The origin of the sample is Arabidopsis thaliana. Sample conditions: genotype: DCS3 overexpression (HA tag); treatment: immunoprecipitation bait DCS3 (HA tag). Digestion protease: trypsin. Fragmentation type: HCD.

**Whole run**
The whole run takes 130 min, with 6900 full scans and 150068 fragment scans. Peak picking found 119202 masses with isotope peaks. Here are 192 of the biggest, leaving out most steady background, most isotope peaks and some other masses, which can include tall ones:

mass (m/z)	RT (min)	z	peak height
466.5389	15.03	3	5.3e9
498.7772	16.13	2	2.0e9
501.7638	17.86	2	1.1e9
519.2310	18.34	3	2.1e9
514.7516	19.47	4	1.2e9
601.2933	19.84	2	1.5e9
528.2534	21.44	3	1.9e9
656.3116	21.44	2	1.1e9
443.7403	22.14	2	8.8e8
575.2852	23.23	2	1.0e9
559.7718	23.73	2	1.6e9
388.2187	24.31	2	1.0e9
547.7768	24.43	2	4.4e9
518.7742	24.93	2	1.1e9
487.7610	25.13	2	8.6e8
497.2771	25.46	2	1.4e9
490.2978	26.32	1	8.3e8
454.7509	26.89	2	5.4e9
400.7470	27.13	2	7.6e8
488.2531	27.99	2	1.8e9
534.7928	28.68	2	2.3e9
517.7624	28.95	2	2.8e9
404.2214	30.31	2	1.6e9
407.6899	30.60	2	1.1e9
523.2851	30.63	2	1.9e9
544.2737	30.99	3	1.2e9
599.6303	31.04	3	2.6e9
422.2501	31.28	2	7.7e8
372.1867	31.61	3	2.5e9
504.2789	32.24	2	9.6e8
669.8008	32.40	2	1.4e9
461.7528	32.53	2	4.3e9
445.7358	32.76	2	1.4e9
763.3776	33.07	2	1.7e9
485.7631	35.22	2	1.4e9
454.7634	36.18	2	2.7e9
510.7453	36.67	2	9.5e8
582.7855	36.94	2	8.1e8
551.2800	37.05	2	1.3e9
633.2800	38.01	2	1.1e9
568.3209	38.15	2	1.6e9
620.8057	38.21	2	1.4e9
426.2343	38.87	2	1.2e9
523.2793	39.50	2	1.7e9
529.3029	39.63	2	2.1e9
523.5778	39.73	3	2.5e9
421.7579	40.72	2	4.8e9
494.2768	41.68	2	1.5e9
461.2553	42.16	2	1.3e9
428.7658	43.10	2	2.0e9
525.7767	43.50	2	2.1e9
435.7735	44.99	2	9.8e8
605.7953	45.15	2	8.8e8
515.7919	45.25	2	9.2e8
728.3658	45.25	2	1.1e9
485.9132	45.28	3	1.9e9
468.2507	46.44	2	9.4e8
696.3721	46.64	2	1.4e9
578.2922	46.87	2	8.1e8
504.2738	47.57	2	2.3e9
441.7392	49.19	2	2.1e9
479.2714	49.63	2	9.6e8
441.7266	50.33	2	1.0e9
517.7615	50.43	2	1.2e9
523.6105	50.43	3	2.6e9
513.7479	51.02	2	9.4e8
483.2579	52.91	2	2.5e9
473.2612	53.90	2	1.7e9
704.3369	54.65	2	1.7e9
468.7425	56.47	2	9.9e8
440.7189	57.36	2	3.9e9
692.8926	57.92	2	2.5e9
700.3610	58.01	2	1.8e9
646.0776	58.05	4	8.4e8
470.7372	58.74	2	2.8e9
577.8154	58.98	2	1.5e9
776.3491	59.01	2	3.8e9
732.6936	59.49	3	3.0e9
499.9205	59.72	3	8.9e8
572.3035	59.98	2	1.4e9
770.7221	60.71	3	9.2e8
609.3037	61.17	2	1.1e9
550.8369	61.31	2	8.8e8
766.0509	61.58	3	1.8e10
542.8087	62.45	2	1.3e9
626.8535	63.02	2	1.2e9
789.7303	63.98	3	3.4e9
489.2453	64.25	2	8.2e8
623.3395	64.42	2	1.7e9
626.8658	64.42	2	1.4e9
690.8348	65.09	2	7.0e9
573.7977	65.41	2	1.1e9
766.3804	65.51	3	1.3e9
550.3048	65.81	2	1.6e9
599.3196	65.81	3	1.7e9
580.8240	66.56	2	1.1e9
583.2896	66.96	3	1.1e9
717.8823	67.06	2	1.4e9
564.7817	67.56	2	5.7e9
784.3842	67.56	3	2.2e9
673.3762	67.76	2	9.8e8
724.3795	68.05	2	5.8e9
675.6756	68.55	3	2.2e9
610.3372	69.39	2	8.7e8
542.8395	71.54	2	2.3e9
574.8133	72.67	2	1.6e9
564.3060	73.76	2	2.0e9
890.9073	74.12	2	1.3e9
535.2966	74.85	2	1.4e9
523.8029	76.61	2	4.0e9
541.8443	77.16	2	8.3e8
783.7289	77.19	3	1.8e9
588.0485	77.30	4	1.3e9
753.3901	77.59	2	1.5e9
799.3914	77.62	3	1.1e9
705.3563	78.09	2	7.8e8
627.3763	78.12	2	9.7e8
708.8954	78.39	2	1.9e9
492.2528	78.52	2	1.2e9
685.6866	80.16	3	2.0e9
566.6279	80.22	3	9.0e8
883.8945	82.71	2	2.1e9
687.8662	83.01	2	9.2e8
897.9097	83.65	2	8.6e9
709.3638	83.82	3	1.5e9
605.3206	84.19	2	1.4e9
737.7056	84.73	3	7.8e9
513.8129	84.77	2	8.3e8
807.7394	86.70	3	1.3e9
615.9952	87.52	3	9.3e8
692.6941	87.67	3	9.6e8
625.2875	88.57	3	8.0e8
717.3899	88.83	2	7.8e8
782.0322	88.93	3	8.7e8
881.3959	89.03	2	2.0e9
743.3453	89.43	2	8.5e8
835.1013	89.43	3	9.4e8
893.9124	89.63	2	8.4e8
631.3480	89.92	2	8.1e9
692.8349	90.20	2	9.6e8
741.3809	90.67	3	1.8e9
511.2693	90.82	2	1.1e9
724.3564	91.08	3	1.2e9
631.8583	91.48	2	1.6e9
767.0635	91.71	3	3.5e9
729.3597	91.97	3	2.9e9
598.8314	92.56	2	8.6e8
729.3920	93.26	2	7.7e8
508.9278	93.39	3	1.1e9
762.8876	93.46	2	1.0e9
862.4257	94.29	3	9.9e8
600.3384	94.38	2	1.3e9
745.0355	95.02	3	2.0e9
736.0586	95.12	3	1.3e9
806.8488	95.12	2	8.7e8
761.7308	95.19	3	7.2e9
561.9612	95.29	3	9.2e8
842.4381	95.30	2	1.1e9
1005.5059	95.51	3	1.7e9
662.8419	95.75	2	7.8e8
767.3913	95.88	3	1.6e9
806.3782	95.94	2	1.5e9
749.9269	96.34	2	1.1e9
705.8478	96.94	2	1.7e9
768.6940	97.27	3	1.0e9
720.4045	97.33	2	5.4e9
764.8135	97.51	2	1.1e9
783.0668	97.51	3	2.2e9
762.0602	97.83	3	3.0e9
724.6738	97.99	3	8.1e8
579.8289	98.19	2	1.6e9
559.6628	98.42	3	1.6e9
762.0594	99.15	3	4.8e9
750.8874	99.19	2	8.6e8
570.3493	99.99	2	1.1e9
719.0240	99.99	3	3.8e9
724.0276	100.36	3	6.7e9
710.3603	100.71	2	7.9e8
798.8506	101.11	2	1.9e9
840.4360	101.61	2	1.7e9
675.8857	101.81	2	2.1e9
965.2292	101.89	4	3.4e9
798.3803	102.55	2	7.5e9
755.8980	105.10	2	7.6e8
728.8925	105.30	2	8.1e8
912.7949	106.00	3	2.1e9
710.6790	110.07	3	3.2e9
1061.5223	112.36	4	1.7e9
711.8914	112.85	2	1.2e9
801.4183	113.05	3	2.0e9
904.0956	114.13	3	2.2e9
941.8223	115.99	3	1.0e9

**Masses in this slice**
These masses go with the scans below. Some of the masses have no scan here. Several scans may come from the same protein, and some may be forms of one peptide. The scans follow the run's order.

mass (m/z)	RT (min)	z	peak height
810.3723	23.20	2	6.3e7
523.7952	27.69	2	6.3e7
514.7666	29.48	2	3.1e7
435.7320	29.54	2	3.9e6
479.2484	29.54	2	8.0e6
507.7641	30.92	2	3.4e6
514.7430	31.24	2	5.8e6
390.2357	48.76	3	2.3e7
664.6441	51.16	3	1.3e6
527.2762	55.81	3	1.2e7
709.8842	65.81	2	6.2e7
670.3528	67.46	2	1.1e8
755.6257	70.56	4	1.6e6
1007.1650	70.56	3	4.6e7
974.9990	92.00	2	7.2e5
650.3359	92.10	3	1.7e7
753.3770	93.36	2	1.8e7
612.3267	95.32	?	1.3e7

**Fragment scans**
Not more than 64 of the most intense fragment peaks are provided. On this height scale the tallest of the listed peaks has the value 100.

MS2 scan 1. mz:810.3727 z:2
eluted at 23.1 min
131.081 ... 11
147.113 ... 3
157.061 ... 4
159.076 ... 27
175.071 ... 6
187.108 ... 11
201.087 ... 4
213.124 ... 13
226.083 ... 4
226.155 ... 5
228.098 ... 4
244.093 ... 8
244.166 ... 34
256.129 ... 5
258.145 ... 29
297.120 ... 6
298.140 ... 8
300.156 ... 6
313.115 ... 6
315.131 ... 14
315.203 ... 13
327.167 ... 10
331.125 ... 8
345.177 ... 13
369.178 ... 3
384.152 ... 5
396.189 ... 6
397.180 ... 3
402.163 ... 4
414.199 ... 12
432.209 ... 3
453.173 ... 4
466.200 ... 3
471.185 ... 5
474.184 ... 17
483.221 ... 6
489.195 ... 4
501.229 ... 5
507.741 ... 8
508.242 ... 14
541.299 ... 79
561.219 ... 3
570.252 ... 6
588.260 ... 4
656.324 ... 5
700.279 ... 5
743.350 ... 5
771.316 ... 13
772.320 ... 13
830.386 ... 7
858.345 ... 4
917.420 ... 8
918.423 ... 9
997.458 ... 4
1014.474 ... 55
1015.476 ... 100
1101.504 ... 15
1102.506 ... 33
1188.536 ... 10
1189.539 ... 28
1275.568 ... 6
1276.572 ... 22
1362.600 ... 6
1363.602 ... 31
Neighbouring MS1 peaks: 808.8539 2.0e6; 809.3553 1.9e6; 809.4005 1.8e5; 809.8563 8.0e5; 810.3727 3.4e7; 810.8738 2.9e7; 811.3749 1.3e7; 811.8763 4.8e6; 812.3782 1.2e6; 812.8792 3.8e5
Interpretation: SAVSSSSPSSSDPEAPK (secure)
Peak assignments:
131.081 ... 11 [a2]
147.113 ... 3 [y1]
157.061 ... 4 [int. SS-H2O]
159.076 ... 27 [b2]
175.071 ... 6 [int. SS]
187.108 ... 11 [int. VS]
201.087 ... 4 [int. EA]
213.124 ... 13 [?]
226.083 ... 4 [?]
226.155 ... 5 [y2-H2O]
228.098 ... 4 [?]
244.093 ... 8 [?]
244.166 ... 34 [y2]
256.129 ... 5 [?]
258.145 ... 29 [b3]
297.120 ... 6 [?]
298.140 ... 8 [int. PEA]
300.156 ... 6 [?]
313.115 ... 6 [?]
315.131 ... 14 [?]
315.203 ... 13 [y3]
327.167 ... 10 [b4-H2O]
331.125 ... 8 [?]
345.177 ... 13 [b4]
369.178 ... 3 [?]
384.152 ... 5 [?]
396.189 ... 6 [?]
397.180 ... 3 [?]
402.163 ... 4 [?]
414.199 ... 12 [b5-H2O]
432.209 ... 3 [b5]
453.173 ... 4 [?]
466.200 ... 3 [?]
471.185 ... 5 [?]
474.184 ... 17 [int. PSSSD]
483.221 ... 6 [?]
489.195 ... 4 [?]
501.229 ... 5 [b6-H2O]
507.741 ... 8 [y10^2]
508.242 ... 14 [?]
541.299 ... 79 [y5]
561.219 ... 3 [?]
570.252 ... 6 [?]
588.260 ... 4 [b7-H2O]
656.324 ... 5 [y6]
700.279 ... 5 [?]
743.350 ... 5 [y7]
771.316 ... 13 [?]
772.320 ... 13 [?]
830.386 ... 7 [y8]
858.345 ... 4 [?]
917.420 ... 8 [y9]
918.423 ... 9 [?]
997.458 ... 4 [?]
1014.474 ... 55 [y10]
1015.476 ... 100 [?]
1101.504 ... 15 [y11]
1102.506 ... 33 [?]
1188.536 ... 10 [y12]
1189.539 ... 28 [?]
1275.568 ... 6 [y13]
1276.572 ... 22 [?]
1362.600 ... 6 [y14]
1363.602 ... 31 [?]

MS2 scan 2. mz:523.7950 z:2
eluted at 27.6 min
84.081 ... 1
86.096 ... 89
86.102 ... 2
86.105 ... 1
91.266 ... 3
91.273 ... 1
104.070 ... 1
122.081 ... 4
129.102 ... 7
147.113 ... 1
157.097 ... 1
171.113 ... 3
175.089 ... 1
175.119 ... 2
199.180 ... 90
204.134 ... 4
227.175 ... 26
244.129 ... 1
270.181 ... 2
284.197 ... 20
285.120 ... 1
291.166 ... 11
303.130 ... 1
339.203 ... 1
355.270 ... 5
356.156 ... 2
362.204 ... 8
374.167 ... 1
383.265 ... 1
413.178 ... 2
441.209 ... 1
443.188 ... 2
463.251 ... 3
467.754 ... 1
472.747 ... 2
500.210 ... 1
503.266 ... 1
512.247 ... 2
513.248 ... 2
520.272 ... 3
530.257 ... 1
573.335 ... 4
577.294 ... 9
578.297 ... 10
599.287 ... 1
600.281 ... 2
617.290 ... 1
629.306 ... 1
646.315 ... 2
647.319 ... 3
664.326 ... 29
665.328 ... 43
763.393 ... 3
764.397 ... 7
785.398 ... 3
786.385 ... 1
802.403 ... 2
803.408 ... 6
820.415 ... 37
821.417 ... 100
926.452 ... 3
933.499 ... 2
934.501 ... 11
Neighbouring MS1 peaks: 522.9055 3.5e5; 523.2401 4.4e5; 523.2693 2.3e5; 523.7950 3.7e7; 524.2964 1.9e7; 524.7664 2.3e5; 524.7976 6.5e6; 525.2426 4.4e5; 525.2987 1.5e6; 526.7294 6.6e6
Interpretation: IIGVSGGTASGK (secure)
Peak assignments:
84.081 ... 1 [imm(K-NH3)]
86.096 ... 89 [imm(L/I)]
86.102 ... 2 [?]
86.105 ... 1 [?]
91.266 ... 3 [?]
91.273 ... 1 [?]
104.070 ... 1 [?]
122.081 ... 4 [?]
129.102 ... 7 [y1-H2O]
147.113 ... 1 [y1]
157.097 ... 1 [int. GV]
171.113 ... 3 [int. IG]
175.089 ... 1 [?]
175.119 ... 2 [?]
199.180 ... 90 [a2]
204.134 ... 4 [y2]
227.175 ... 26 [b2]
244.129 ... 1 [int. GVS]
270.181 ... 2 [int. IGV]
284.197 ... 20 [b3]
285.120 ... 1 [?]
291.166 ... 11 [y3]
303.130 ... 1 [int. SGGT]
339.203 ... 1 [?]
355.270 ... 5 [a4]
356.156 ... 2 [?]
362.204 ... 8 [y4]
374.167 ... 1 [?]
383.265 ... 1 [b4]
413.178 ... 2 [?]
441.209 ... 1 [?]
443.188 ... 2 [?]
463.251 ... 3 [y5]
467.754 ... 1 [?]
472.747 ... 2 [?]
500.210 ... 1 [?]
503.266 ... 1 [?]
512.247 ... 2 [?]
513.248 ... 2 [?]
520.272 ... 3 [y6]
530.257 ... 1 [?]
573.335 ... 4 [?]
577.294 ... 9 [y7]
578.297 ... 10 [?]
599.287 ... 1 [?]
600.281 ... 2 [?]
617.290 ... 1 [?]
629.306 ... 1 [?]
646.315 ... 2 [y8-H2O]
647.319 ... 3 [?]
664.326 ... 29 [y8]
665.328 ... 43 [?]
763.393 ... 3 [y9]
764.397 ... 7 [?]
785.398 ... 3 [?]
786.385 ... 1 [?]
802.403 ... 2 [y10-H2O]
803.408 ... 6 [?]
820.415 ... 37 [y10]
821.417 ... 100 [?]
926.452 ... 3 [?]
933.499 ... 2 [y11]
934.501 ... 11 [?]

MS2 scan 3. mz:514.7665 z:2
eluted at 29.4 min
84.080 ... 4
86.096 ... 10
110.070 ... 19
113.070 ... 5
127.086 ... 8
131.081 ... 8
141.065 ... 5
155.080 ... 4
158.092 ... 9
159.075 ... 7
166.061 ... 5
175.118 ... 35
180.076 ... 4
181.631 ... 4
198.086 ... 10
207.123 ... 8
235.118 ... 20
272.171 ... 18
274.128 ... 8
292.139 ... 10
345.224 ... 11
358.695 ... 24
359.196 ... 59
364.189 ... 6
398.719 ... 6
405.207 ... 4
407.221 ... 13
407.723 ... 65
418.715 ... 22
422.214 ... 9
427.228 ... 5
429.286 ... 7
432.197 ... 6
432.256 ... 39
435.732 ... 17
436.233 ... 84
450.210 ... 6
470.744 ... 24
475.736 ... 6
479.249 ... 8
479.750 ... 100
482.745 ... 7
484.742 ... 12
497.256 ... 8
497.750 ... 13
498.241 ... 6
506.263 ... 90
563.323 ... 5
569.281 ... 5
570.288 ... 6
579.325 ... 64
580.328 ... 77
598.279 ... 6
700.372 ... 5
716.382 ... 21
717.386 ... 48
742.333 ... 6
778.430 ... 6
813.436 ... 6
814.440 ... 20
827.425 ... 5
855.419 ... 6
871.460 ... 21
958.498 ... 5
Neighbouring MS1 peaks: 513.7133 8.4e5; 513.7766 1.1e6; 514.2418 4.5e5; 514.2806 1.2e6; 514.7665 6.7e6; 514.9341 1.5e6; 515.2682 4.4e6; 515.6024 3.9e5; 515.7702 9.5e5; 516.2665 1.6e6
Interpretation: ASGPHFSGLR (secure)
Peak assignments:
84.080 ... 4 [?]
86.096 ... 10 [imm(L/I)]
110.070 ... 19 [imm(H)]
113.070 ... 5 [?]
127.086 ... 8 [?]
131.081 ... 8 [a2]
141.065 ... 5 [b2-H2O]
155.080 ... 4 [?]
158.092 ... 9 [y1-NH3]
159.075 ... 7 [b2]
166.061 ... 5 [?]
175.118 ... 35 [y1]
180.076 ... 4 [?]
181.631 ... 4 [?]
198.086 ... 10 [b3-H2O]
207.123 ... 8 [?]
235.118 ... 20 [?]
272.171 ... 18 [?]
274.128 ... 8 [?]
292.139 ... 10 [int. GPH]
345.224 ... 11 [y3]
358.695 ... 24 [y6^2]
359.196 ... 59 [?]
364.189 ... 6 [?]
398.719 ... 6 [?]
405.207 ... 4 [?]
407.221 ... 13 [y7^2]
407.723 ... 65 [?]
418.715 ... 22 [?]
422.214 ... 9 [a5]
427.228 ... 5 [?]
429.286 ... 7 [?]
432.197 ... 6 [b5-H2O]
432.256 ... 39 [y4]
435.732 ... 17 [y8^2]
436.233 ... 84 [?]
450.210 ... 6 [b5]
470.744 ... 24 [?]
475.736 ... 6 [?]
479.249 ... 8 [y9^2]
479.750 ... 100 [?]
482.745 ... 7 [?]
484.742 ... 12 [?]
497.256 ... 8 [?]
497.750 ... 13 [?]
498.241 ... 6 [?]
506.263 ... 90 [?]
563.323 ... 5 [?]
569.281 ... 5 [?]
570.288 ... 6 [?]
579.325 ... 64 [y5]
580.328 ... 77 [?]
598.279 ... 6 [?]
700.372 ... 5 [?]
716.382 ... 21 [y6]
717.386 ... 48 [?]
742.333 ... 6 [?]
778.430 ... 6 [?]
813.436 ... 6 [y7]
814.440 ... 20 [?]
827.425 ... 5 [?]
855.419 ... 6 [?]
871.460 ... 21 [?]
958.498 ... 5 [?]

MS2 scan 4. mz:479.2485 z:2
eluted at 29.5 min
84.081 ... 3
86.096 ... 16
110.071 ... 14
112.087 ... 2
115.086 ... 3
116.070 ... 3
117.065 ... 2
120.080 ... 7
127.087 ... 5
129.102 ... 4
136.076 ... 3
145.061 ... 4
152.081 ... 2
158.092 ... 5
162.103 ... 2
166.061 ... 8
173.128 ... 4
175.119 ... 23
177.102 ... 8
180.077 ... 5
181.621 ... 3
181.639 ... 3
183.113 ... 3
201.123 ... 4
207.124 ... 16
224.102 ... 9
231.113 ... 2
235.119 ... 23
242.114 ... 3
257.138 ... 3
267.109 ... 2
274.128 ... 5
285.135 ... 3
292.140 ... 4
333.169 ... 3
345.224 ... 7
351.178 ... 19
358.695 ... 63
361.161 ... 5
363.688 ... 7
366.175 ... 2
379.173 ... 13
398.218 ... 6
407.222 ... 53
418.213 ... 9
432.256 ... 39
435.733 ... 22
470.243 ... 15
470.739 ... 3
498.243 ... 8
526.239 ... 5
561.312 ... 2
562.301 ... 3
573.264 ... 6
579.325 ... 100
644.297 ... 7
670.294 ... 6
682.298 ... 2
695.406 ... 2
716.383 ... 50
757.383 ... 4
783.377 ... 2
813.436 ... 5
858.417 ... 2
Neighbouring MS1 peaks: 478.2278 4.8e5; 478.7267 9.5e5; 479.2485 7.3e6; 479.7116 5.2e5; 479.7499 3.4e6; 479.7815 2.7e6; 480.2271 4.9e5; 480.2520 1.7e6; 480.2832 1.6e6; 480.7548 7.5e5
Against scan 3, the neutral mass is about 71.04 Da lighter. Shared peaks include scan 3's y3, y4, y5, y6, y6^2, y7, y7^2 and y8^2. Shifted by that mass: that scan's b5 to 379.173 (b4 here).
Interpretation: SGPHFSGLR (secure)
Peak assignments:
84.081 ... 3 [?]
86.096 ... 16 [imm(L/I)]
110.071 ... 14 [imm(H)]
112.087 ... 2 [imm(R-NH3)]
115.086 ... 3 [?]
116.070 ... 3 [?]
117.065 ... 2 [a2]
120.080 ... 7 [imm(F)]
127.087 ... 5 [?]
129.102 ... 4 [?]
136.076 ... 3 [?]
145.061 ... 4 [b2]
152.081 ... 2 [?]
158.092 ... 5 [y1-NH3]
162.103 ... 2 [?]
166.061 ... 8 [?]
173.128 ... 4 [?]
175.119 ... 23 [y1]
177.102 ... 8 [?]
180.077 ... 5 [?]
181.621 ... 3 [?]
181.639 ... 3 [?]
183.113 ... 3 [?]
201.123 ... 4 [?]
207.124 ... 16 [int. PH-CO]
224.102 ... 9 [b3-H2O]
231.113 ... 2 [?]
235.119 ... 23 [int. PH]
242.114 ... 3 [b3]
257.138 ... 3 [int. HF-CO]
267.109 ... 2 [?]
274.128 ... 5 [?]
285.135 ... 3 [int. HF]
292.140 ... 4 [int. GPH]
333.169 ... 3 [?]
345.224 ... 7 [y3]
351.178 ... 19 [a4]
358.695 ... 63 [y6^2]
361.161 ... 5 [b4-H2O]
363.688 ... 7 [?]
366.175 ... 2 [?]
379.173 ... 13 [b4]
398.218 ... 6 [y7-H2O^2]
407.222 ... 53 [y7^2]
418.213 ... 9 [?]
432.256 ... 39 [y4]
435.733 ... 22 [y8^2]
470.243 ... 15 [prec-H2O^2]
470.739 ... 3 [prec-NH3^2]
498.243 ... 8 [a5]
526.239 ... 5 [b5]
561.312 ... 2 [y5-H2O]
562.301 ... 3 [y5-NH3]
573.264 ... 6 [?]
579.325 ... 100 [y5]
644.297 ... 7 [?]
670.294 ... 6 [b7]
682.298 ... 2 [?]
695.406 ... 2 [?]
716.383 ... 50 [y6]
757.383 ... 4 [?]
783.377 ... 2 [b8]
813.436 ... 5 [y7]
858.417 ... 2 [?]

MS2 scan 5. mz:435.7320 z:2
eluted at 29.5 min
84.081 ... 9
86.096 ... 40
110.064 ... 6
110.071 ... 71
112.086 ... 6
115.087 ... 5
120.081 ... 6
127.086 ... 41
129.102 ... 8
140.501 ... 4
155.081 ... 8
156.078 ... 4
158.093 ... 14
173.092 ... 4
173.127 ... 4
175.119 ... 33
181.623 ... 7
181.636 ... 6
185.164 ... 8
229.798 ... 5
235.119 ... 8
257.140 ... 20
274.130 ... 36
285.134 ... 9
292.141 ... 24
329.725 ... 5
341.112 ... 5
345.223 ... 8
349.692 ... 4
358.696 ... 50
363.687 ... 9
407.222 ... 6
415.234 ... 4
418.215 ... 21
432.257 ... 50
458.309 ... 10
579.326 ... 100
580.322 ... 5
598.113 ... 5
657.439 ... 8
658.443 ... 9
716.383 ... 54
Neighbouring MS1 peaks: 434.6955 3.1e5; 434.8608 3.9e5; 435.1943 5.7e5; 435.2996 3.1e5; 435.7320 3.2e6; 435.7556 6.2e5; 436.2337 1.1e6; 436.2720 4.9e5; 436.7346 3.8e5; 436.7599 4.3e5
Relative to scan 4, this peptide measures about 87.03 Da lighter. The two peak together, so the shorter may have broken off the longer in the ion source. The peaks in common include that scan's y1, y3, y4, y5, y6, y6^2 and y7^2. Moved by the same mass: scan 4's b3 to 155.081 (b2 here), b4 to 292.141 (b3 here).
Interpretation: GPHFSGLR (secure)
Peak assignments:
84.081 ... 9 [?]
86.096 ... 40 [imm(L/I)]
110.064 ... 6 [?]
110.071 ... 71 [imm(H)]
112.086 ... 6 [imm(R-NH3)]
115.087 ... 5 [?]
120.081 ... 6 [imm(F)]
127.086 ... 41 [a2]
129.102 ... 8 [?]
140.501 ... 4 [?]
155.081 ... 8 [b2]
156.078 ... 4 [?]
158.093 ... 14 [y1-NH3]
173.092 ... 4 [?]
173.127 ... 4 [?]
175.119 ... 33 [y1]
181.623 ... 7 [?]
181.636 ... 6 [?]
185.164 ... 8 [?]
229.798 ... 5 [?]
235.119 ... 8 [int. PH]
257.140 ... 20 [int. HF-CO]
274.130 ... 36 [b3-H2O]
285.134 ... 9 [int. HF]
292.141 ... 24 [b3]
329.725 ... 5 [?]
341.112 ... 5 [?]
345.223 ... 8 [y3]
349.692 ... 4 [y6-H2O^2]
358.696 ... 50 [y6^2]
363.687 ... 9 [?]
407.222 ... 6 [y7^2]
415.234 ... 4 [y4-NH3]
418.215 ... 21 [?]
432.257 ... 50 [y4]
458.309 ... 10 [?]
579.326 ... 100 [y5]
580.322 ... 5 [?]
598.113 ... 5 [?]
657.439 ... 8 [?]
658.443 ... 9 [?]
716.383 ... 54 [y6]

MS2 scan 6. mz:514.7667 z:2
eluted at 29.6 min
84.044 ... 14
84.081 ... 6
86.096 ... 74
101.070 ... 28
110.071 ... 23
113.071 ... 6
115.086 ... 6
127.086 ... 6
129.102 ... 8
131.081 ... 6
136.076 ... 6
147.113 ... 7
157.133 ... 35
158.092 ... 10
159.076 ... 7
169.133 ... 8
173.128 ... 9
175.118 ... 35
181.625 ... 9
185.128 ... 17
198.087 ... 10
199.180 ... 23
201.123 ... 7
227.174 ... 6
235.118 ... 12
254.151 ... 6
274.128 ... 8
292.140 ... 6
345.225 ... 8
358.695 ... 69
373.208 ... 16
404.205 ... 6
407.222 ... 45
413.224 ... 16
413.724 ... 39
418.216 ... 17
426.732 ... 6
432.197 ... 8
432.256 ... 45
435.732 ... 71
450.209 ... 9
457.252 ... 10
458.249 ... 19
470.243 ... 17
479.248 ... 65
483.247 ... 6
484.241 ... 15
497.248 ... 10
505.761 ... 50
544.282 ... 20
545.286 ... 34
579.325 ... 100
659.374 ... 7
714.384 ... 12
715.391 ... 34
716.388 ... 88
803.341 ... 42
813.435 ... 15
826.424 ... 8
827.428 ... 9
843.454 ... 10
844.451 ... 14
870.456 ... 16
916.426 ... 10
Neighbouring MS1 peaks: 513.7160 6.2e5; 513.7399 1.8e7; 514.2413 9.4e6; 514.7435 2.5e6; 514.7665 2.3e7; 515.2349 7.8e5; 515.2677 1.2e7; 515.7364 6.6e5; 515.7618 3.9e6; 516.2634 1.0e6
Same precursor as scan 3 and at about the same time. Recurring here: that scan's y4, y5, y6, y6^2, y7, y7^2, y8^2 and y9^2.
Interpretation: ASGPHFSGLR (secure)
Peak assignments:
84.044 ... 14 [?]
84.081 ... 6 [?]
86.096 ... 74 [imm(L/I)]
101.070 ... 28 [?]
110.071 ... 23 [imm(H)]
113.071 ... 6 [?]
115.086 ... 6 [?]
127.086 ... 6 [?]
129.102 ... 8 [?]
131.081 ... 6 [a2]
136.076 ... 6 [?]
147.113 ... 7 [?]
157.133 ... 35 [?]
158.092 ... 10 [y1-NH3]
159.076 ... 7 [b2]
169.133 ... 8 [?]
173.128 ... 9 [?]
175.118 ... 35 [y1]
181.625 ... 9 [?]
185.128 ... 17 [?]
198.087 ... 10 [b3-H2O]
199.180 ... 23 [?]
201.123 ... 7 [?]
227.174 ... 6 [?]
235.118 ... 12 [int. PH]
254.151 ... 6 [?]
274.128 ... 8 [?]
292.140 ... 6 [int. GPH]
345.225 ... 8 [y3]
358.695 ... 69 [y6^2]
373.208 ... 16 [?]
404.205 ... 6 [?]
407.222 ... 45 [y7^2]
413.224 ... 16 [?]
413.724 ... 39 [?]
418.216 ... 17 [?]
426.732 ... 6 [y8-H2O^2]
432.197 ... 8 [b5-H2O]
432.256 ... 45 [y4]
435.732 ... 71 [y8^2]
450.209 ... 9 [b5]
457.252 ... 10 [?]
458.249 ... 19 [?]
470.243 ... 17 [y9-H2O^2]
479.248 ... 65 [y9^2]
483.247 ... 6 [?]
484.241 ... 15 [?]
497.248 ... 10 [?]
505.761 ... 50 [prec-H2O^2]
544.282 ... 20 [?]
545.286 ... 34 [?]
579.325 ... 100 [y5]
659.374 ... 7 [?]
714.384 ... 12 [?]
715.391 ... 34 [?]
716.388 ... 88 [y6]
803.341 ... 42 [?]
813.435 ... 15 [y7]
826.424 ... 8 [?]
827.428 ... 9 [?]
843.454 ... 10 [?]
844.451 ... 14 [?]
870.456 ... 16 [y8]
916.426 ... 10 [?]

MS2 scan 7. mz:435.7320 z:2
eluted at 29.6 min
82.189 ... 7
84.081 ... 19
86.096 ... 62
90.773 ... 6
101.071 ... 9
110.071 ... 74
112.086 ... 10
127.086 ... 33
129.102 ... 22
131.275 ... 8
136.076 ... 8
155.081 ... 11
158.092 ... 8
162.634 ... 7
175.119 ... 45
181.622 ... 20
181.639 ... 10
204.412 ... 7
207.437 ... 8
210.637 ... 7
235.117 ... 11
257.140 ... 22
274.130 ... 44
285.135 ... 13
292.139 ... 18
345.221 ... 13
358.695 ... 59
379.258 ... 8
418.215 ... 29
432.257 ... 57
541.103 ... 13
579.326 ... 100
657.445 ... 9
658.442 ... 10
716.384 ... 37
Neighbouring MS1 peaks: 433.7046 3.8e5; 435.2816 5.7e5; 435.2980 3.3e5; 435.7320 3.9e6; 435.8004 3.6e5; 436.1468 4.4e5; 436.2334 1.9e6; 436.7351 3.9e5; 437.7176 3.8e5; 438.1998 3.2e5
The same precursor as scan 5 and at about the same time. The peaks in common include that scan's b2, b3, y1, y3, y4, y5, y6 and y6^2.
Interpretation: GPHFSGLR (secure)
Peak assignments:
82.189 ... 7 [?]
84.081 ... 19 [?]
86.096 ... 62 [imm(L/I)]
90.773 ... 6 [?]
101.071 ... 9 [?]
110.071 ... 74 [imm(H)]
112.086 ... 10 [imm(R-NH3)]
127.086 ... 33 [a2]
129.102 ... 22 [?]
131.275 ... 8 [?]
136.076 ... 8 [?]
155.081 ... 11 [b2]
158.092 ... 8 [y1-NH3]
162.634 ... 7 [?]
175.119 ... 45 [y1]
181.622 ... 20 [?]
181.639 ... 10 [?]
204.412 ... 7 [?]
207.437 ... 8 [?]
210.637 ... 7 [?]
235.117 ... 11 [int. PH]
257.140 ... 22 [int. HF-CO]
274.130 ... 44 [b3-H2O]
285.135 ... 13 [int. HF]
292.139 ... 18 [b3]
345.221 ... 13 [y3]
358.695 ... 59 [y6^2]
379.258 ... 8 [?]
418.215 ... 29 [?]
432.257 ... 57 [y4]
541.103 ... 13 [?]
579.326 ... 100 [y5]
657.445 ... 9 [?]
658.442 ... 10 [?]
716.384 ... 37 [y6]

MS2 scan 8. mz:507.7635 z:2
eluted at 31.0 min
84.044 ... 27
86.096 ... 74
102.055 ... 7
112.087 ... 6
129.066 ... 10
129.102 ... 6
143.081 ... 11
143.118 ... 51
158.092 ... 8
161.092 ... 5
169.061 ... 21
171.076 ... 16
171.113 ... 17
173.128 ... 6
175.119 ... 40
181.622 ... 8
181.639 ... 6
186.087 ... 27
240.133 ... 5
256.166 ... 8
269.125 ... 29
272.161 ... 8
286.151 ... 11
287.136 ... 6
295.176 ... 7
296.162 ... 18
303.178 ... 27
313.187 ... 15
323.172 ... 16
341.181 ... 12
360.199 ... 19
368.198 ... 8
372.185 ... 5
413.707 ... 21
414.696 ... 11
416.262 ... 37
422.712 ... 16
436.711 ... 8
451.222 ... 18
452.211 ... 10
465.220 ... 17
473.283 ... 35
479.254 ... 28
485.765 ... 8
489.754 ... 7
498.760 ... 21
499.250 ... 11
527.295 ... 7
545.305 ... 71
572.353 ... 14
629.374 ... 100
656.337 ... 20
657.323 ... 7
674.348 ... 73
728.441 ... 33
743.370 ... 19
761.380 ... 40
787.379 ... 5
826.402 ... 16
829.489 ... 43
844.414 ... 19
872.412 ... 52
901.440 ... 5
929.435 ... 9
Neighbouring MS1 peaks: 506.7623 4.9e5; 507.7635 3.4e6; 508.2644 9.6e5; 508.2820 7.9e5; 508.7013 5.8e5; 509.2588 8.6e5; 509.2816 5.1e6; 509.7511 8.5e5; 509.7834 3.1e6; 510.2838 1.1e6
Interpretation: GLT(-18.01)SEELQR (uncertain) / GLTS(-18.01)EELQR (outside chance)
Peak assignments for the first candidate:
84.044 ... 27 [imm(E-H2O)]
86.096 ... 74 [imm(L/I)]
102.055 ... 7 [imm(E)]
112.087 ... 6 [imm(R-NH3)]
129.066 ... 10 [?]
129.102 ... 6 [?]
143.081 ... 11 [int. T(-18.01)S-CO]
143.118 ... 51 [a2]
158.092 ... 8 [y1-NH3]
161.092 ... 5 [?]
169.061 ... 21 [?]
171.076 ... 16 [int. T(-18.01)S]
171.113 ... 17 [b2]
173.128 ... 6 [?]
175.119 ... 40 [y1]
181.622 ... 8 [?]
181.639 ... 6 [?]
186.087 ... 27 [?]
240.133 ... 5 [?]
256.166 ... 8 [?]
269.125 ... 29 [?]
272.161 ... 8 [?]
286.151 ... 11 [y2-NH3]
287.136 ... 6 [?]
295.176 ... 7 [?]
296.162 ... 18 [?]
303.178 ... 27 [y2]
313.187 ... 15 [a4]
323.172 ... 16 [b4-H2O]
341.181 ... 12 [b4]
360.199 ... 19 [?]
368.198 ... 8 [?]
372.185 ... 5 [y6-H2O^2]
413.707 ... 21 [y7-H2O^2]
414.696 ... 11 [?]
416.262 ... 37 [y3]
422.712 ... 16 [y7^2]
436.711 ... 8 [?]
451.222 ... 18 [?]
452.211 ... 10 [b5-H2O]
465.220 ... 17 [?]
473.283 ... 35 [?]
479.254 ... 28 [y8^2]
485.765 ... 8 [?]
489.754 ... 7 [?]
498.760 ... 21 [prec-H2O^2]
499.250 ... 11 [prec-NH3^2]
527.295 ... 7 [y4-H2O]
545.305 ... 71 [y4]
572.353 ... 14 [?]
629.374 ... 100 [?]
656.337 ... 20 [y5-H2O]
657.323 ... 7 [y5-NH3]
674.348 ... 73 [y5]
728.441 ... 33 [?]
743.370 ... 19 [y6-H2O]
761.380 ... 40 [y6]
787.379 ... 5 [?]
826.402 ... 16 [y7-H2O]
829.489 ... 43 [?]
844.414 ... 19 [y7]
872.412 ... 52 [?]
901.440 ... 5 [?]
929.435 ... 9 [?]

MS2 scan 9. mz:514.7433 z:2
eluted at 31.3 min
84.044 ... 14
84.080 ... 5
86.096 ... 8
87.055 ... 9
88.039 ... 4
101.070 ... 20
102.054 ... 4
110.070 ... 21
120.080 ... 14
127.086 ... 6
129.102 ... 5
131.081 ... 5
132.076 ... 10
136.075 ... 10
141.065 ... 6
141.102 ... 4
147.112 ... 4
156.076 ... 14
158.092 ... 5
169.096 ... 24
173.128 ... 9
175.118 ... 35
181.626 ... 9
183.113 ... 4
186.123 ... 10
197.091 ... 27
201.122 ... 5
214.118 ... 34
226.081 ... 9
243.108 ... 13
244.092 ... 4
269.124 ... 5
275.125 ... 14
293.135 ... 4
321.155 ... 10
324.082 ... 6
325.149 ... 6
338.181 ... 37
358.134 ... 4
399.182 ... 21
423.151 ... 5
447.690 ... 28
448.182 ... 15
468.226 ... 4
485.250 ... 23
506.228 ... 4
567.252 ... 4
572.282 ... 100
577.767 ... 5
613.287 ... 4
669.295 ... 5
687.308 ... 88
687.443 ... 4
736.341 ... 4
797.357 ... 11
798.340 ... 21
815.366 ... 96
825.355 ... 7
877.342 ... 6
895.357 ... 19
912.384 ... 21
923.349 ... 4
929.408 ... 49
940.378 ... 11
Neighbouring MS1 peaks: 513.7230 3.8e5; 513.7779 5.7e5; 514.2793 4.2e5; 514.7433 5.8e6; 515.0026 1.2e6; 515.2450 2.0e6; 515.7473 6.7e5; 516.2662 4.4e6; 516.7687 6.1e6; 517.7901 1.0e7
Interpretation: VNQDSFYR (secure)
Peak assignments:
84.044 ... 14 [imm(Q-NH3)]
84.080 ... 5 [?]
86.096 ... 8 [?]
87.055 ... 9 [imm(N)]
88.039 ... 4 [imm(D)]
101.070 ... 20 [imm(Q)]
102.054 ... 4 [?]
110.070 ... 21 [?]
120.080 ... 14 [imm(F)]
127.086 ... 6 [?]
129.102 ... 5 [?]
131.081 ... 5 [?]
132.076 ... 10 [?]
136.075 ... 10 [imm(Y)]
141.065 ... 6 [?]
141.102 ... 4 [?]
147.112 ... 4 [?]
156.076 ... 14 [?]
158.092 ... 5 [y1-NH3]
169.096 ... 24 [?]
173.128 ... 9 [?]
175.118 ... 35 [y1]
181.626 ... 9 [?]
183.113 ... 4 [?]
186.123 ... 10 [a2]
197.091 ... 27 [b2-NH3]
201.122 ... 5 [?]
214.118 ... 34 [b2]
226.081 ... 9 [?]
243.108 ... 13 [int. NQ]
244.092 ... 4 [int. QD]
269.124 ... 5 [?]
275.125 ... 14 [?]
293.135 ... 4 [?]
321.155 ... 10 [y2-NH3]
324.082 ... 6 [?]
325.149 ... 6 [b3-NH3]
338.181 ... 37 [y2]
358.134 ... 4 [int. NQD]
399.182 ... 21 [y6-H2O^2]
423.151 ... 5 [?]
447.690 ... 28 [?]
448.182 ... 15 [?]
468.226 ... 4 [y3-NH3]
485.250 ... 23 [y3]
506.228 ... 4 [prec-NH3^2]
567.252 ... 4 [?]
572.282 ... 100 [y4]
577.767 ... 5 [?]
613.287 ... 4 [?]
669.295 ... 5 [y5-H2O]
687.308 ... 88 [y5]
687.443 ... 4 [?]
736.341 ... 4 [?]
797.357 ... 11 [y6-H2O]
798.340 ... 21 [y6-NH3]
815.366 ... 96 [y6]
825.355 ... 7 [?]
877.342 ... 6 [?]
895.357 ... 19 [?]
912.384 ... 21 [y7-NH3]
923.349 ... 4 [?]
929.408 ... 49 [y7]
940.378 ... 11 [?]

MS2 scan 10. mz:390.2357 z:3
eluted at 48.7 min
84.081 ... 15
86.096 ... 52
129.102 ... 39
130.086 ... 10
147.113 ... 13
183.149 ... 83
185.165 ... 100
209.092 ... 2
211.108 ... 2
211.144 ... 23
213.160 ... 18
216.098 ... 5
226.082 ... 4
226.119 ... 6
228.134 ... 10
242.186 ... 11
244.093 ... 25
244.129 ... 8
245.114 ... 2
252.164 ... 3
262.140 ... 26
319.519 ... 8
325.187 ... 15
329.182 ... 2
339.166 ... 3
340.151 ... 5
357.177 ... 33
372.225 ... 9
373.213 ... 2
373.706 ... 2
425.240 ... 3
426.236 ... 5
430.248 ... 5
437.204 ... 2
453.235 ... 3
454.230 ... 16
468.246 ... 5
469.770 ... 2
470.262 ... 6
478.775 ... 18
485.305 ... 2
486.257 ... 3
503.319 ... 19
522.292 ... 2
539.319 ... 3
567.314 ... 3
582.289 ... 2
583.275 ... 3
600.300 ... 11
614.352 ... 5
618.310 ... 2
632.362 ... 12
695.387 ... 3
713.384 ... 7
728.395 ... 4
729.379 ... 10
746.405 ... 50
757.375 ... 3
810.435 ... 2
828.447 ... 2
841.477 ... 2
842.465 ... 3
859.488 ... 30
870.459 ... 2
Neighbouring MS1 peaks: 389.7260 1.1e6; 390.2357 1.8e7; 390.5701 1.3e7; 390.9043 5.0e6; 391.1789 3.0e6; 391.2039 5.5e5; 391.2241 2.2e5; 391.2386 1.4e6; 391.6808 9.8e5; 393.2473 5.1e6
Interpretation: not identified

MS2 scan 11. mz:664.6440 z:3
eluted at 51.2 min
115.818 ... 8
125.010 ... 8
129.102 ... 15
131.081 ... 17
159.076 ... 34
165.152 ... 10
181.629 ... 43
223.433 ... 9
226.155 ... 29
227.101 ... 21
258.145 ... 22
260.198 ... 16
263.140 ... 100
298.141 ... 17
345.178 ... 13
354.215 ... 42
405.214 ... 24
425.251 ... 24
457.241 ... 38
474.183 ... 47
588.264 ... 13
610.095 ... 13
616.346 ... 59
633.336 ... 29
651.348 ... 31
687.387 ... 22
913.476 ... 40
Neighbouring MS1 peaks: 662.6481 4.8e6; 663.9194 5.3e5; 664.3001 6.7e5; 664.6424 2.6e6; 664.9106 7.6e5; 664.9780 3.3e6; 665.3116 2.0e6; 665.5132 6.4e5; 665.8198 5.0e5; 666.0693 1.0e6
Relative to scan 1, this peptide measures about 372.18 Da heavier. The peaks in common include scan 1's b2, b3 and b4. Shifted by that mass: scan 1's y2 to 616.346 (y5 here), y3 to 687.387 (y6 here), y5 to 913.476 (y8 here).
Interpretation: SAVSSSSPSSSDPEAPKQPF (probable)
Peak assignments:
115.818 ... 8 [?]
125.010 ... 8 [?]
129.102 ... 15 [?]
131.081 ... 17 [a2]
159.076 ... 34 [b2]
165.152 ... 10 [?]
181.629 ... 43 [?]
223.433 ... 9 [?]
226.155 ... 29 [int. PK]
227.101 ... 21 [int. PE]
258.145 ... 22 [b3]
260.198 ... 16 [?]
263.140 ... 100 [y2]
298.141 ... 17 [int. PEA]
345.178 ... 13 [b4]
354.215 ... 42 [int. PKQ]
405.214 ... 24 [?]
425.251 ... 24 [int. APKQ]
457.241 ... 38 [y8^2]
474.183 ... 47 [int. PSSSD]
588.264 ... 13 [b7-H2O]
610.095 ... 13 [?]
616.346 ... 59 [y5]
633.336 ... 29 [?]
651.348 ... 31 [int. PEAPKQ]
687.387 ... 22 [y6]
913.476 ... 40 [y8]

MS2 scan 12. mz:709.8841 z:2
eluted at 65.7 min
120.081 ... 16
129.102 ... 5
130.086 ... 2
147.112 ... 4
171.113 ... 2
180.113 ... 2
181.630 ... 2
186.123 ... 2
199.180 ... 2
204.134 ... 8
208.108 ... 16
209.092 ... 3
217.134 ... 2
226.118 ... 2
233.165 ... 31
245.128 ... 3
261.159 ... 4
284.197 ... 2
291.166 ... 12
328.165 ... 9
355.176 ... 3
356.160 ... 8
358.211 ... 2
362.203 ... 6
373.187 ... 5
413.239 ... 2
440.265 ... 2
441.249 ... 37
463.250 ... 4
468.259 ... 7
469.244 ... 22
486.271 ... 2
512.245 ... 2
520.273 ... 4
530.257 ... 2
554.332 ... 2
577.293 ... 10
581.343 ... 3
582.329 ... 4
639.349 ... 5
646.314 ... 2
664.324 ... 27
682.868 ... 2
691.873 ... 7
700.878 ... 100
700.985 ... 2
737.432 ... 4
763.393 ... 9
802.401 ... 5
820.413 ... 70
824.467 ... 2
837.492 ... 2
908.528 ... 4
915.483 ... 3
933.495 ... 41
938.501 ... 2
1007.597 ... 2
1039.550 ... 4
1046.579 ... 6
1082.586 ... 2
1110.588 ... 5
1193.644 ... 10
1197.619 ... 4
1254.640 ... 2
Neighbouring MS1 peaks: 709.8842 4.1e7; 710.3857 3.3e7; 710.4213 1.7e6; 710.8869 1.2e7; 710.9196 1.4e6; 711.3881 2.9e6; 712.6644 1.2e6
Against scan 2, the neutral mass is about 372.18 Da heavier. The peaks in common include that scan's y4, y5, y6, y7, y8, y9, y10 and y11.
Interpretation: QPFIIGVSGGTASGK (secure)
Peak assignments:
120.081 ... 16 [imm(F)]
129.102 ... 5 [y1-H2O]
130.086 ... 2 [y1-NH3]
147.112 ... 4 [y1]
171.113 ... 2 [int. IG]
180.113 ... 2 [?]
181.630 ... 2 [?]
186.123 ... 2 [y2-H2O]
199.180 ... 2 [?]
204.134 ... 8 [y2]
208.108 ... 16 [b2-H2O]
209.092 ... 3 [b2-NH3]
217.134 ... 2 [int. PF-CO]
226.118 ... 2 [b2]
233.165 ... 31 [int. FI-CO]
245.128 ... 3 [int. PF]
261.159 ... 4 [int. FI]
284.197 ... 2 [int. IIG]
291.166 ... 12 [y3]
328.165 ... 9 [?]
355.176 ... 3 [b3-H2O]
356.160 ... 8 [b3-NH3]
358.211 ... 2 [int. PFI]
362.203 ... 6 [y4]
373.187 ... 5 [b3]
413.239 ... 2 [?]
440.265 ... 2 [?]
441.249 ... 37 [?]
463.250 ... 4 [y5]
468.259 ... 7 [b4-H2O]
469.244 ... 22 [b4-NH3]
486.271 ... 2 [b4]
512.245 ... 2 [?]
520.273 ... 4 [y6]
530.257 ... 2 [?]
554.332 ... 2 [?]
577.293 ... 10 [y7]
581.343 ... 3 [b5-H2O]
582.329 ... 4 [b5-NH3]
639.349 ... 5 [b6-NH3]
646.314 ... 2 [y8-H2O]
664.324 ... 27 [y8]
682.868 ... 2 [?]
691.873 ... 7 [?]
700.878 ... 100 [prec-H2O^2]
700.985 ... 2 [?]
737.432 ... 4 [b7-H2O]
763.393 ... 9 [y9]
802.401 ... 5 [y10-H2O]
820.413 ... 70 [y10]
824.467 ... 2 [b8-H2O]
837.492 ... 2 [?]
908.528 ... 4 [?]
915.483 ... 3 [y11-H2O]
933.495 ... 41 [y11]
938.501 ... 2 [b10-H2O]
1007.597 ... 2 [?]
1039.550 ... 4 [b11-H2O]
1046.579 ... 6 [y12]
1082.586 ... 2 [?]
1110.588 ... 5 [b12-H2O]
1193.644 ... 10 [y13]
1197.619 ... 4 [b13-H2O]
1254.640 ... 2 [b14-H2O]

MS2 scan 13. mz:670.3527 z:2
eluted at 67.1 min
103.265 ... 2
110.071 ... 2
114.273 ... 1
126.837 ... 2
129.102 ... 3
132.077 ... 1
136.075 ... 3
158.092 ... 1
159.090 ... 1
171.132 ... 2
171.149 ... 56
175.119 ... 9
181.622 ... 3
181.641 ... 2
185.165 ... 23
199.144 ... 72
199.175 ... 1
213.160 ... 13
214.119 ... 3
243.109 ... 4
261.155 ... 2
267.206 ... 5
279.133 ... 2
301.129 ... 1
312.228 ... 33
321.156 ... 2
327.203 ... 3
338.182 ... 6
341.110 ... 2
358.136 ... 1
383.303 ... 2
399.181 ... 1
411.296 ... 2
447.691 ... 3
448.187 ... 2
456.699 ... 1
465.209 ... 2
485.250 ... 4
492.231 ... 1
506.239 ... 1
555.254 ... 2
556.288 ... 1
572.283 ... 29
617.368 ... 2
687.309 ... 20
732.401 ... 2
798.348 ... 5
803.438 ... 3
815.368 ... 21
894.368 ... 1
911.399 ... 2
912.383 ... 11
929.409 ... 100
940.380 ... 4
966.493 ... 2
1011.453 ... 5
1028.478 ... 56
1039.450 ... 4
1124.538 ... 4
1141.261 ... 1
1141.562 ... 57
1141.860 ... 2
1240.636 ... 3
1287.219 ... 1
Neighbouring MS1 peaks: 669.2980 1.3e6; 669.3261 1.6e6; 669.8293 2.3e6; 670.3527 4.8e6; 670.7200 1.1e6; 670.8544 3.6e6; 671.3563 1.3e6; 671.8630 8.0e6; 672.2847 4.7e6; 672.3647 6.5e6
Relative to scan 9, the neutral mass is about 311.22 Da heavier. Recurring here: scan 9's y1, y2, y3, y4, y5, y6 and y7.
Interpretation: VVLVNQDSFYR (secure)
Peak assignments:
103.265 ... 2 [?]
110.071 ... 2 [?]
114.273 ... 1 [?]
126.837 ... 2 [?]
129.102 ... 3 [?]
132.077 ... 1 [?]
136.075 ... 3 [imm(Y)]
158.092 ... 1 [y1-NH3]
159.090 ... 1 [?]
171.132 ... 2 [?]
171.149 ... 56 [a2]
175.119 ... 9 [y1]
181.622 ... 3 [?]
181.641 ... 2 [?]
185.165 ... 23 [int. VL-CO]
199.144 ... 72 [b2]
199.175 ... 1 [?]
213.160 ... 13 [int. VL]
214.119 ... 3 [int. VN]
243.109 ... 4 [int. NQ]
261.155 ... 2 [?]
267.206 ... 5 [?]
279.133 ... 2 [?]
301.129 ... 1 [?]
312.228 ... 33 [b3]
321.156 ... 2 [y2-NH3]
327.203 ... 3 [int. LVN]
338.182 ... 6 [y2]
341.110 ... 2 [?]
358.136 ... 1 [int. NQD]
383.303 ... 2 [a4]
399.181 ... 1 [y6-H2O^2]
411.296 ... 2 [b4]
447.691 ... 3 [?]
448.187 ... 2 [?]
456.699 ... 1 [y7-NH3^2]
465.209 ... 2 [y7^2]
485.250 ... 4 [y3]
492.231 ... 1 [?]
506.239 ... 1 [?]
555.254 ... 2 [y4-NH3]
556.288 ... 1 [?]
572.283 ... 29 [y4]
617.368 ... 2 [?]
687.309 ... 20 [y5]
732.401 ... 2 [?]
798.348 ... 5 [y6-NH3]
803.438 ... 3 [?]
815.368 ... 21 [y6]
894.368 ... 1 [?]
911.399 ... 2 [y7-H2O]
912.383 ... 11 [y7-NH3]
929.409 ... 100 [y7]
940.380 ... 4 [?]
966.493 ... 2 [?]
1011.453 ... 5 [y8-NH3]
1028.478 ... 56 [y8]
1039.450 ... 4 [?]
1124.538 ... 4 [y9-NH3]
1141.261 ... 1 [?]
1141.562 ... 57 [y9]
1141.860 ... 2 [?]
1240.636 ... 3 [y10]
1287.219 ... 1 [?]

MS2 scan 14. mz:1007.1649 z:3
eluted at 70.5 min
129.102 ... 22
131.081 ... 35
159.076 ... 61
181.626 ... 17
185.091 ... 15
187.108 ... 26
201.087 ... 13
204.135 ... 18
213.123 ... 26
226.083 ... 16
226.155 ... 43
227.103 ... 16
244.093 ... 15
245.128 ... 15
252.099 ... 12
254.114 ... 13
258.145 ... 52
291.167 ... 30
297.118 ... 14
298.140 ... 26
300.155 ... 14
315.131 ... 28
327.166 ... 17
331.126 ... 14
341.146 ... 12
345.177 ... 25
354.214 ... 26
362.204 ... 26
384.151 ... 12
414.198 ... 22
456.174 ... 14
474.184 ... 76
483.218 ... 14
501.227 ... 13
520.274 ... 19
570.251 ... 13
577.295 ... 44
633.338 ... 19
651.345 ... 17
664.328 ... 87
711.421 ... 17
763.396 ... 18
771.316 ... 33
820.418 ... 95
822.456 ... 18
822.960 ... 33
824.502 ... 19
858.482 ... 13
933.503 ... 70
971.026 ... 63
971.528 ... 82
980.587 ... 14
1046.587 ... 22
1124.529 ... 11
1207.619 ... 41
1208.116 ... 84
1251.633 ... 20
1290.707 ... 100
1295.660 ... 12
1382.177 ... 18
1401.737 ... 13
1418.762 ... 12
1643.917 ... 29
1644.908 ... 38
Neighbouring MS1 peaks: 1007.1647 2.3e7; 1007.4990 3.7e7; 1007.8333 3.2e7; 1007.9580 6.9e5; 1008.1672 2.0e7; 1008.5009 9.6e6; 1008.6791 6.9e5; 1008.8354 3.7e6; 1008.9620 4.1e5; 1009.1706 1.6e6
Compared with scan 11, the neutral mass is about 1027.56 Da heavier. Recurring here: that scan's b2, b3 and b4. Shifted by that mass, divided by the ion's charge: scan 11's y2 to 1290.707 (y14 here), y5 to 1643.917 (y17 here), y8^2 to 971.026 (y20^2 here).
Interpretation: SAVSSSSPSSSDPEAPKQPFIIGVSGGTASGK (secure)
Peak assignments:
129.102 ... 22 [y1-H2O]
131.081 ... 35 [a2]
159.076 ... 61 [b2]
181.626 ... 17 [?]
185.091 ... 15 [int. SP]
187.108 ... 26 [y2-NH3]
201.087 ... 13 [int. EA]
204.135 ... 18 [y2]
213.123 ... 26 [?]
226.083 ... 16 [?]
226.155 ... 43 [int. PK]
227.103 ... 16 [int. PE]
244.093 ... 15 [?]
245.128 ... 15 [int. PF]
252.099 ... 12 [?]
254.114 ... 13 [?]
258.145 ... 52 [b3]
291.167 ... 30 [y3]
297.118 ... 14 [?]
298.140 ... 26 [int. PEA]
300.155 ... 14 [?]
315.131 ... 28 [?]
327.166 ... 17 [b4-H2O]
331.126 ... 14 [?]
341.146 ... 12 [?]
345.177 ... 25 [b4]
354.214 ... 26 [int. PKQ]
362.204 ... 26 [y4]
384.151 ... 12 [?]
414.198 ... 22 [b5-H2O]
456.174 ... 14 [?]
474.184 ... 76 [int. PSSSD]
483.218 ... 14 [?]
501.227 ... 13 [b6-H2O]
520.274 ... 19 [y6]
570.251 ... 13 [?]
577.295 ... 44 [y7]
633.338 ... 19 [?]
651.345 ... 17 [int. PEAPKQ]
664.328 ... 87 [y8]
711.421 ... 17 [int. PKQPFI]
763.396 ... 18 [y9]
771.316 ... 33 [?]
820.418 ... 95 [y10]
822.456 ... 18 [y17^2]
822.960 ... 33 [y17^2 13C]
824.502 ... 19 [?]
858.482 ... 13 [?]
933.503 ... 70 [y11]
971.026 ... 63 [y20^2]
971.528 ... 82 [y20^2 13C]
980.587 ... 14 [?]
1046.587 ... 22 [y12]
1124.529 ... 11 [?]
1207.619 ... 41 [y25^2]
1208.116 ... 84 [y25^2 13C]
1251.633 ... 20 [?]
1290.707 ... 100 [y14]
1295.660 ... 12 [?]
1382.177 ... 18 [?]
1401.737 ... 13 [y15-NH3]
1418.762 ... 12 [y15]
1643.917 ... 29 [y17]
1644.908 ... 38 [y17 13C]

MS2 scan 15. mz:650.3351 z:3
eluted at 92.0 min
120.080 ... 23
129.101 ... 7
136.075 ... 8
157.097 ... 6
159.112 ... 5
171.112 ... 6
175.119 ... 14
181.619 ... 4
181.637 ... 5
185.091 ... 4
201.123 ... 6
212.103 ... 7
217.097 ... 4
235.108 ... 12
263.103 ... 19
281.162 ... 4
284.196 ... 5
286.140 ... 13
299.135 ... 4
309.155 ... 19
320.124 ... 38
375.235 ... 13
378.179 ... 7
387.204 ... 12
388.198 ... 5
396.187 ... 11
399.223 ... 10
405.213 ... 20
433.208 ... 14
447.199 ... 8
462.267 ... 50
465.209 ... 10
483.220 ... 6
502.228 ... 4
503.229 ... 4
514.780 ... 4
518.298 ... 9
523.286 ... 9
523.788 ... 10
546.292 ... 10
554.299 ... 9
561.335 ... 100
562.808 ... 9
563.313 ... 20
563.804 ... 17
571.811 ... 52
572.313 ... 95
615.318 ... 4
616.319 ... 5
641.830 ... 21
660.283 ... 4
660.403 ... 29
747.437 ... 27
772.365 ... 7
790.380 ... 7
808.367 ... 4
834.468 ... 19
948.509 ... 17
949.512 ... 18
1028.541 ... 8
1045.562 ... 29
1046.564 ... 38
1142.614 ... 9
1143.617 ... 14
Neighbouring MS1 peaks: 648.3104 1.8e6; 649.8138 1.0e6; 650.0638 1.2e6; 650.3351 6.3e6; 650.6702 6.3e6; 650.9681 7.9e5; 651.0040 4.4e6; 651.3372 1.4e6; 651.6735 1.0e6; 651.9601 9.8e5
Interpretation: FDGLLSSSPPNSSVVSSLR (secure)
Peak assignments:
120.080 ... 23 [imm(F)]
129.101 ... 7 [?]
136.075 ... 8 [?]
157.097 ... 6 [int. SP-CO]
159.112 ... 5 [?]
171.112 ... 6 [int. GL]
175.119 ... 14 [y1]
181.619 ... 4 [?]
181.637 ... 5 [?]
185.091 ... 4 [int. SP]
201.123 ... 6 [int. LS]
212.103 ... 7 [int. PN]
217.097 ... 4 [?]
235.108 ... 12 [a2]
263.103 ... 19 [b2]
281.162 ... 4 [?]
284.196 ... 5 [int. GLL]
286.140 ... 13 [int. DGL]
299.135 ... 4 [int. PNS]
309.155 ... 19 [int. PPN]
320.124 ... 38 [b3]
375.235 ... 13 [y3]
378.179 ... 7 [?]
387.204 ... 12 [?]
388.198 ... 5 [?]
396.187 ... 11 [int. SPPN]
399.223 ... 10 [int. DGLL]
405.213 ... 20 [a4]
433.208 ... 14 [b4]
447.199 ... 8 [?]
462.267 ... 50 [y4]
465.209 ... 10 [?]
483.220 ... 6 [int. PPNSS]
502.228 ... 4 [?]
503.229 ... 4 [?]
514.780 ... 4 [?]
518.298 ... 9 [a5]
523.286 ... 9 [y10^2]
523.788 ... 10 [y10^2 13C]
546.292 ... 10 [b5]
554.299 ... 9 [?]
561.335 ... 100 [y5]
562.808 ... 9 [y11-H2O^2]
563.313 ... 20 [?]
563.804 ... 17 [?]
571.811 ... 52 [y11^2]
572.313 ... 95 [?]
615.318 ... 4 [?]
616.319 ... 5 [?]
641.830 ... 21 [?]
660.283 ... 4 [?]
660.403 ... 29 [y6]
747.437 ... 27 [y7]
772.365 ... 7 [?]
790.380 ... 7 [?]
808.367 ... 4 [?]
834.468 ... 19 [y8]
948.509 ... 17 [y9]
949.512 ... 18 [y9 13C]
1028.541 ... 8 [y10-NH3]
1045.562 ... 29 [y10]
1046.564 ... 38 [?]
1142.614 ... 9 [y11]
1143.617 ... 14 [?]

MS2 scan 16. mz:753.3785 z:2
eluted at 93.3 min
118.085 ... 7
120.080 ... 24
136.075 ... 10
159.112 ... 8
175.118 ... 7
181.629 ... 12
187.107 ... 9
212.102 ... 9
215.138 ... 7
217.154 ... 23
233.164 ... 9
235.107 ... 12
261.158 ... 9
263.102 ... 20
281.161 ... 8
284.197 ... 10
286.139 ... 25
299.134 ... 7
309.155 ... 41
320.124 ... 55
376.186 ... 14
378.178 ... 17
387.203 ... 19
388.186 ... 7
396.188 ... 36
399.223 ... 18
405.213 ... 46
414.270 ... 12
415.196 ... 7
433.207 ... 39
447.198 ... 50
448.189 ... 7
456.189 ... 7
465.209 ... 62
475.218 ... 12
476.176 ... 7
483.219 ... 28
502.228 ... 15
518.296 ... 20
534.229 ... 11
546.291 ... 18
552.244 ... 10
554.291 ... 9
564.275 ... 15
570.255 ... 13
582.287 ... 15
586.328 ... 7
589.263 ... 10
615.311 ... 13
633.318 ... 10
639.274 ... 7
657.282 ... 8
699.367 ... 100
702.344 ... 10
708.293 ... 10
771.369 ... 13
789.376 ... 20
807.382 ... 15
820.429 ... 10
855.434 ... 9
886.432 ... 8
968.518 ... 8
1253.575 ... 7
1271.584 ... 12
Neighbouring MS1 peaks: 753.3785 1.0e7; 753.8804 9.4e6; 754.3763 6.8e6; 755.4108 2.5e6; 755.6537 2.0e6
Compared with scan 15, this peptide measures about 443.24 Da lighter. Recurring here: scan 15's b2, b3, b4 and b5. Shifted by that mass: that scan's y11 to 699.367 (y7 here).
Interpretation: FDGLLSSSPPNSSVV (secure)
Peak assignments:
118.085 ... 7 [y1]
120.080 ... 24 [imm(F)]
136.075 ... 10 [?]
159.112 ... 8 [?]
175.118 ... 7 [?]
181.629 ... 12 [?]
187.107 ... 9 [?]
212.102 ... 9 [?]
215.138 ... 7 [?]
217.154 ... 23 [y2]
233.164 ... 9 [?]
235.107 ... 12 [a2]
261.158 ... 9 [?]
263.102 ... 20 [b2]
281.161 ... 8 [?]
284.197 ... 10 [int. GLL]
286.139 ... 25 [int. DGL]
299.134 ... 7 [int. PNS]
309.155 ... 41 [int. PPN]
320.124 ... 55 [b3]
376.186 ... 14 [?]
378.178 ... 17 [?]
387.203 ... 19 [?]
388.186 ... 7 [?]
396.188 ... 36 [int. SPPN]
399.223 ... 18 [int. DGLL]
405.213 ... 46 [a4]
414.270 ... 12 [?]
415.196 ... 7 [b4-H2O]
433.207 ... 39 [b4]
447.198 ... 50 [?]
448.189 ... 7 [?]
456.189 ... 7 [?]
465.209 ... 62 [?]
475.218 ... 12 [?]
476.176 ... 7 [?]
483.219 ... 28 [int. PPNSS]
502.228 ... 15 [?]
518.296 ... 20 [a5]
534.229 ... 11 [?]
546.291 ... 18 [b5]
552.244 ... 10 [?]
554.291 ... 9 [?]
564.275 ... 15 [?]
570.255 ... 13 [?]
582.287 ... 15 [int. PPNSSV]
586.328 ... 7 [?]
589.263 ... 10 [?]
615.311 ... 13 [b6-H2O]
633.318 ... 10 [b6]
639.274 ... 7 [?]
657.282 ... 8 [?]
699.367 ... 100 [y7]
702.344 ... 10 [b7-H2O]
708.293 ... 10 [?]
771.369 ... 13 [?]
789.376 ... 20 [b8-H2O]
807.382 ... 15 [b8]
820.429 ... 10 [?]
855.434 ... 9 [?]
886.432 ... 8 [b9-H2O]
968.518 ... 8 [?]
1253.575 ... 7 [?]
1271.584 ... 12 [b13-H2O]

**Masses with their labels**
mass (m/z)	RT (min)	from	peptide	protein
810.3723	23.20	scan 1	SAVSSSSPSSSDPEAPK	UKL1
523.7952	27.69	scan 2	IIGVSGGTASGK	UKL1
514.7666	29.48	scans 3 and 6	ASGPHFSGLR	UKL1 (or a close relative)
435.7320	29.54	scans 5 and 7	GPHFSGLR	UKL1 (or a close relative)
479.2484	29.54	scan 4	SGPHFSGLR	UKL1 (or a close relative)
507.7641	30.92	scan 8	GLT(-18.01)SEELQR (site uncertain)	UKL1
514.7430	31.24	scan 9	VNQDSFYR	UKL1 (or a close relative)
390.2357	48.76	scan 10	unknown	-
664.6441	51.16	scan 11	SAVSSSSPSSSDPEAPKQPF	UKL1
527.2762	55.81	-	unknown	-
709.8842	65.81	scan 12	QPFIIGVSGGTASGK	UKL1
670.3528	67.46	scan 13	VVLVNQDSFYR	UKL1
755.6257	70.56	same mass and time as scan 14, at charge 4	SAVSSSSPSSSDPEAPKQPFIIGVSGGTASGK	UKL1
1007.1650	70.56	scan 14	SAVSSSSPSSSDPEAPKQPFIIGVSGGTASGK	UKL1
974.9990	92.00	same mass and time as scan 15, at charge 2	FDGLLSSSPPNSSVVSSLR	UKL1
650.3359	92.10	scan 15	FDGLLSSSPPNSSVVSSLR	UKL1
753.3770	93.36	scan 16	FDGLLSSSPPNSSVV	UKL1
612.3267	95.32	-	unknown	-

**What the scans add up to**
- Scans 1, 2, 3, 4, 5, 6, 7, 8, 9, 11, 12, 13, 14, 15 and 16: 13 peptides of Uridine/cytidine kinase UKL1, chloroplastic (UKL1, Q9FKS0). These scans cover residues 15-75 and 91-110 of its 486 residues. 4 of the peptides could also come from a close relative.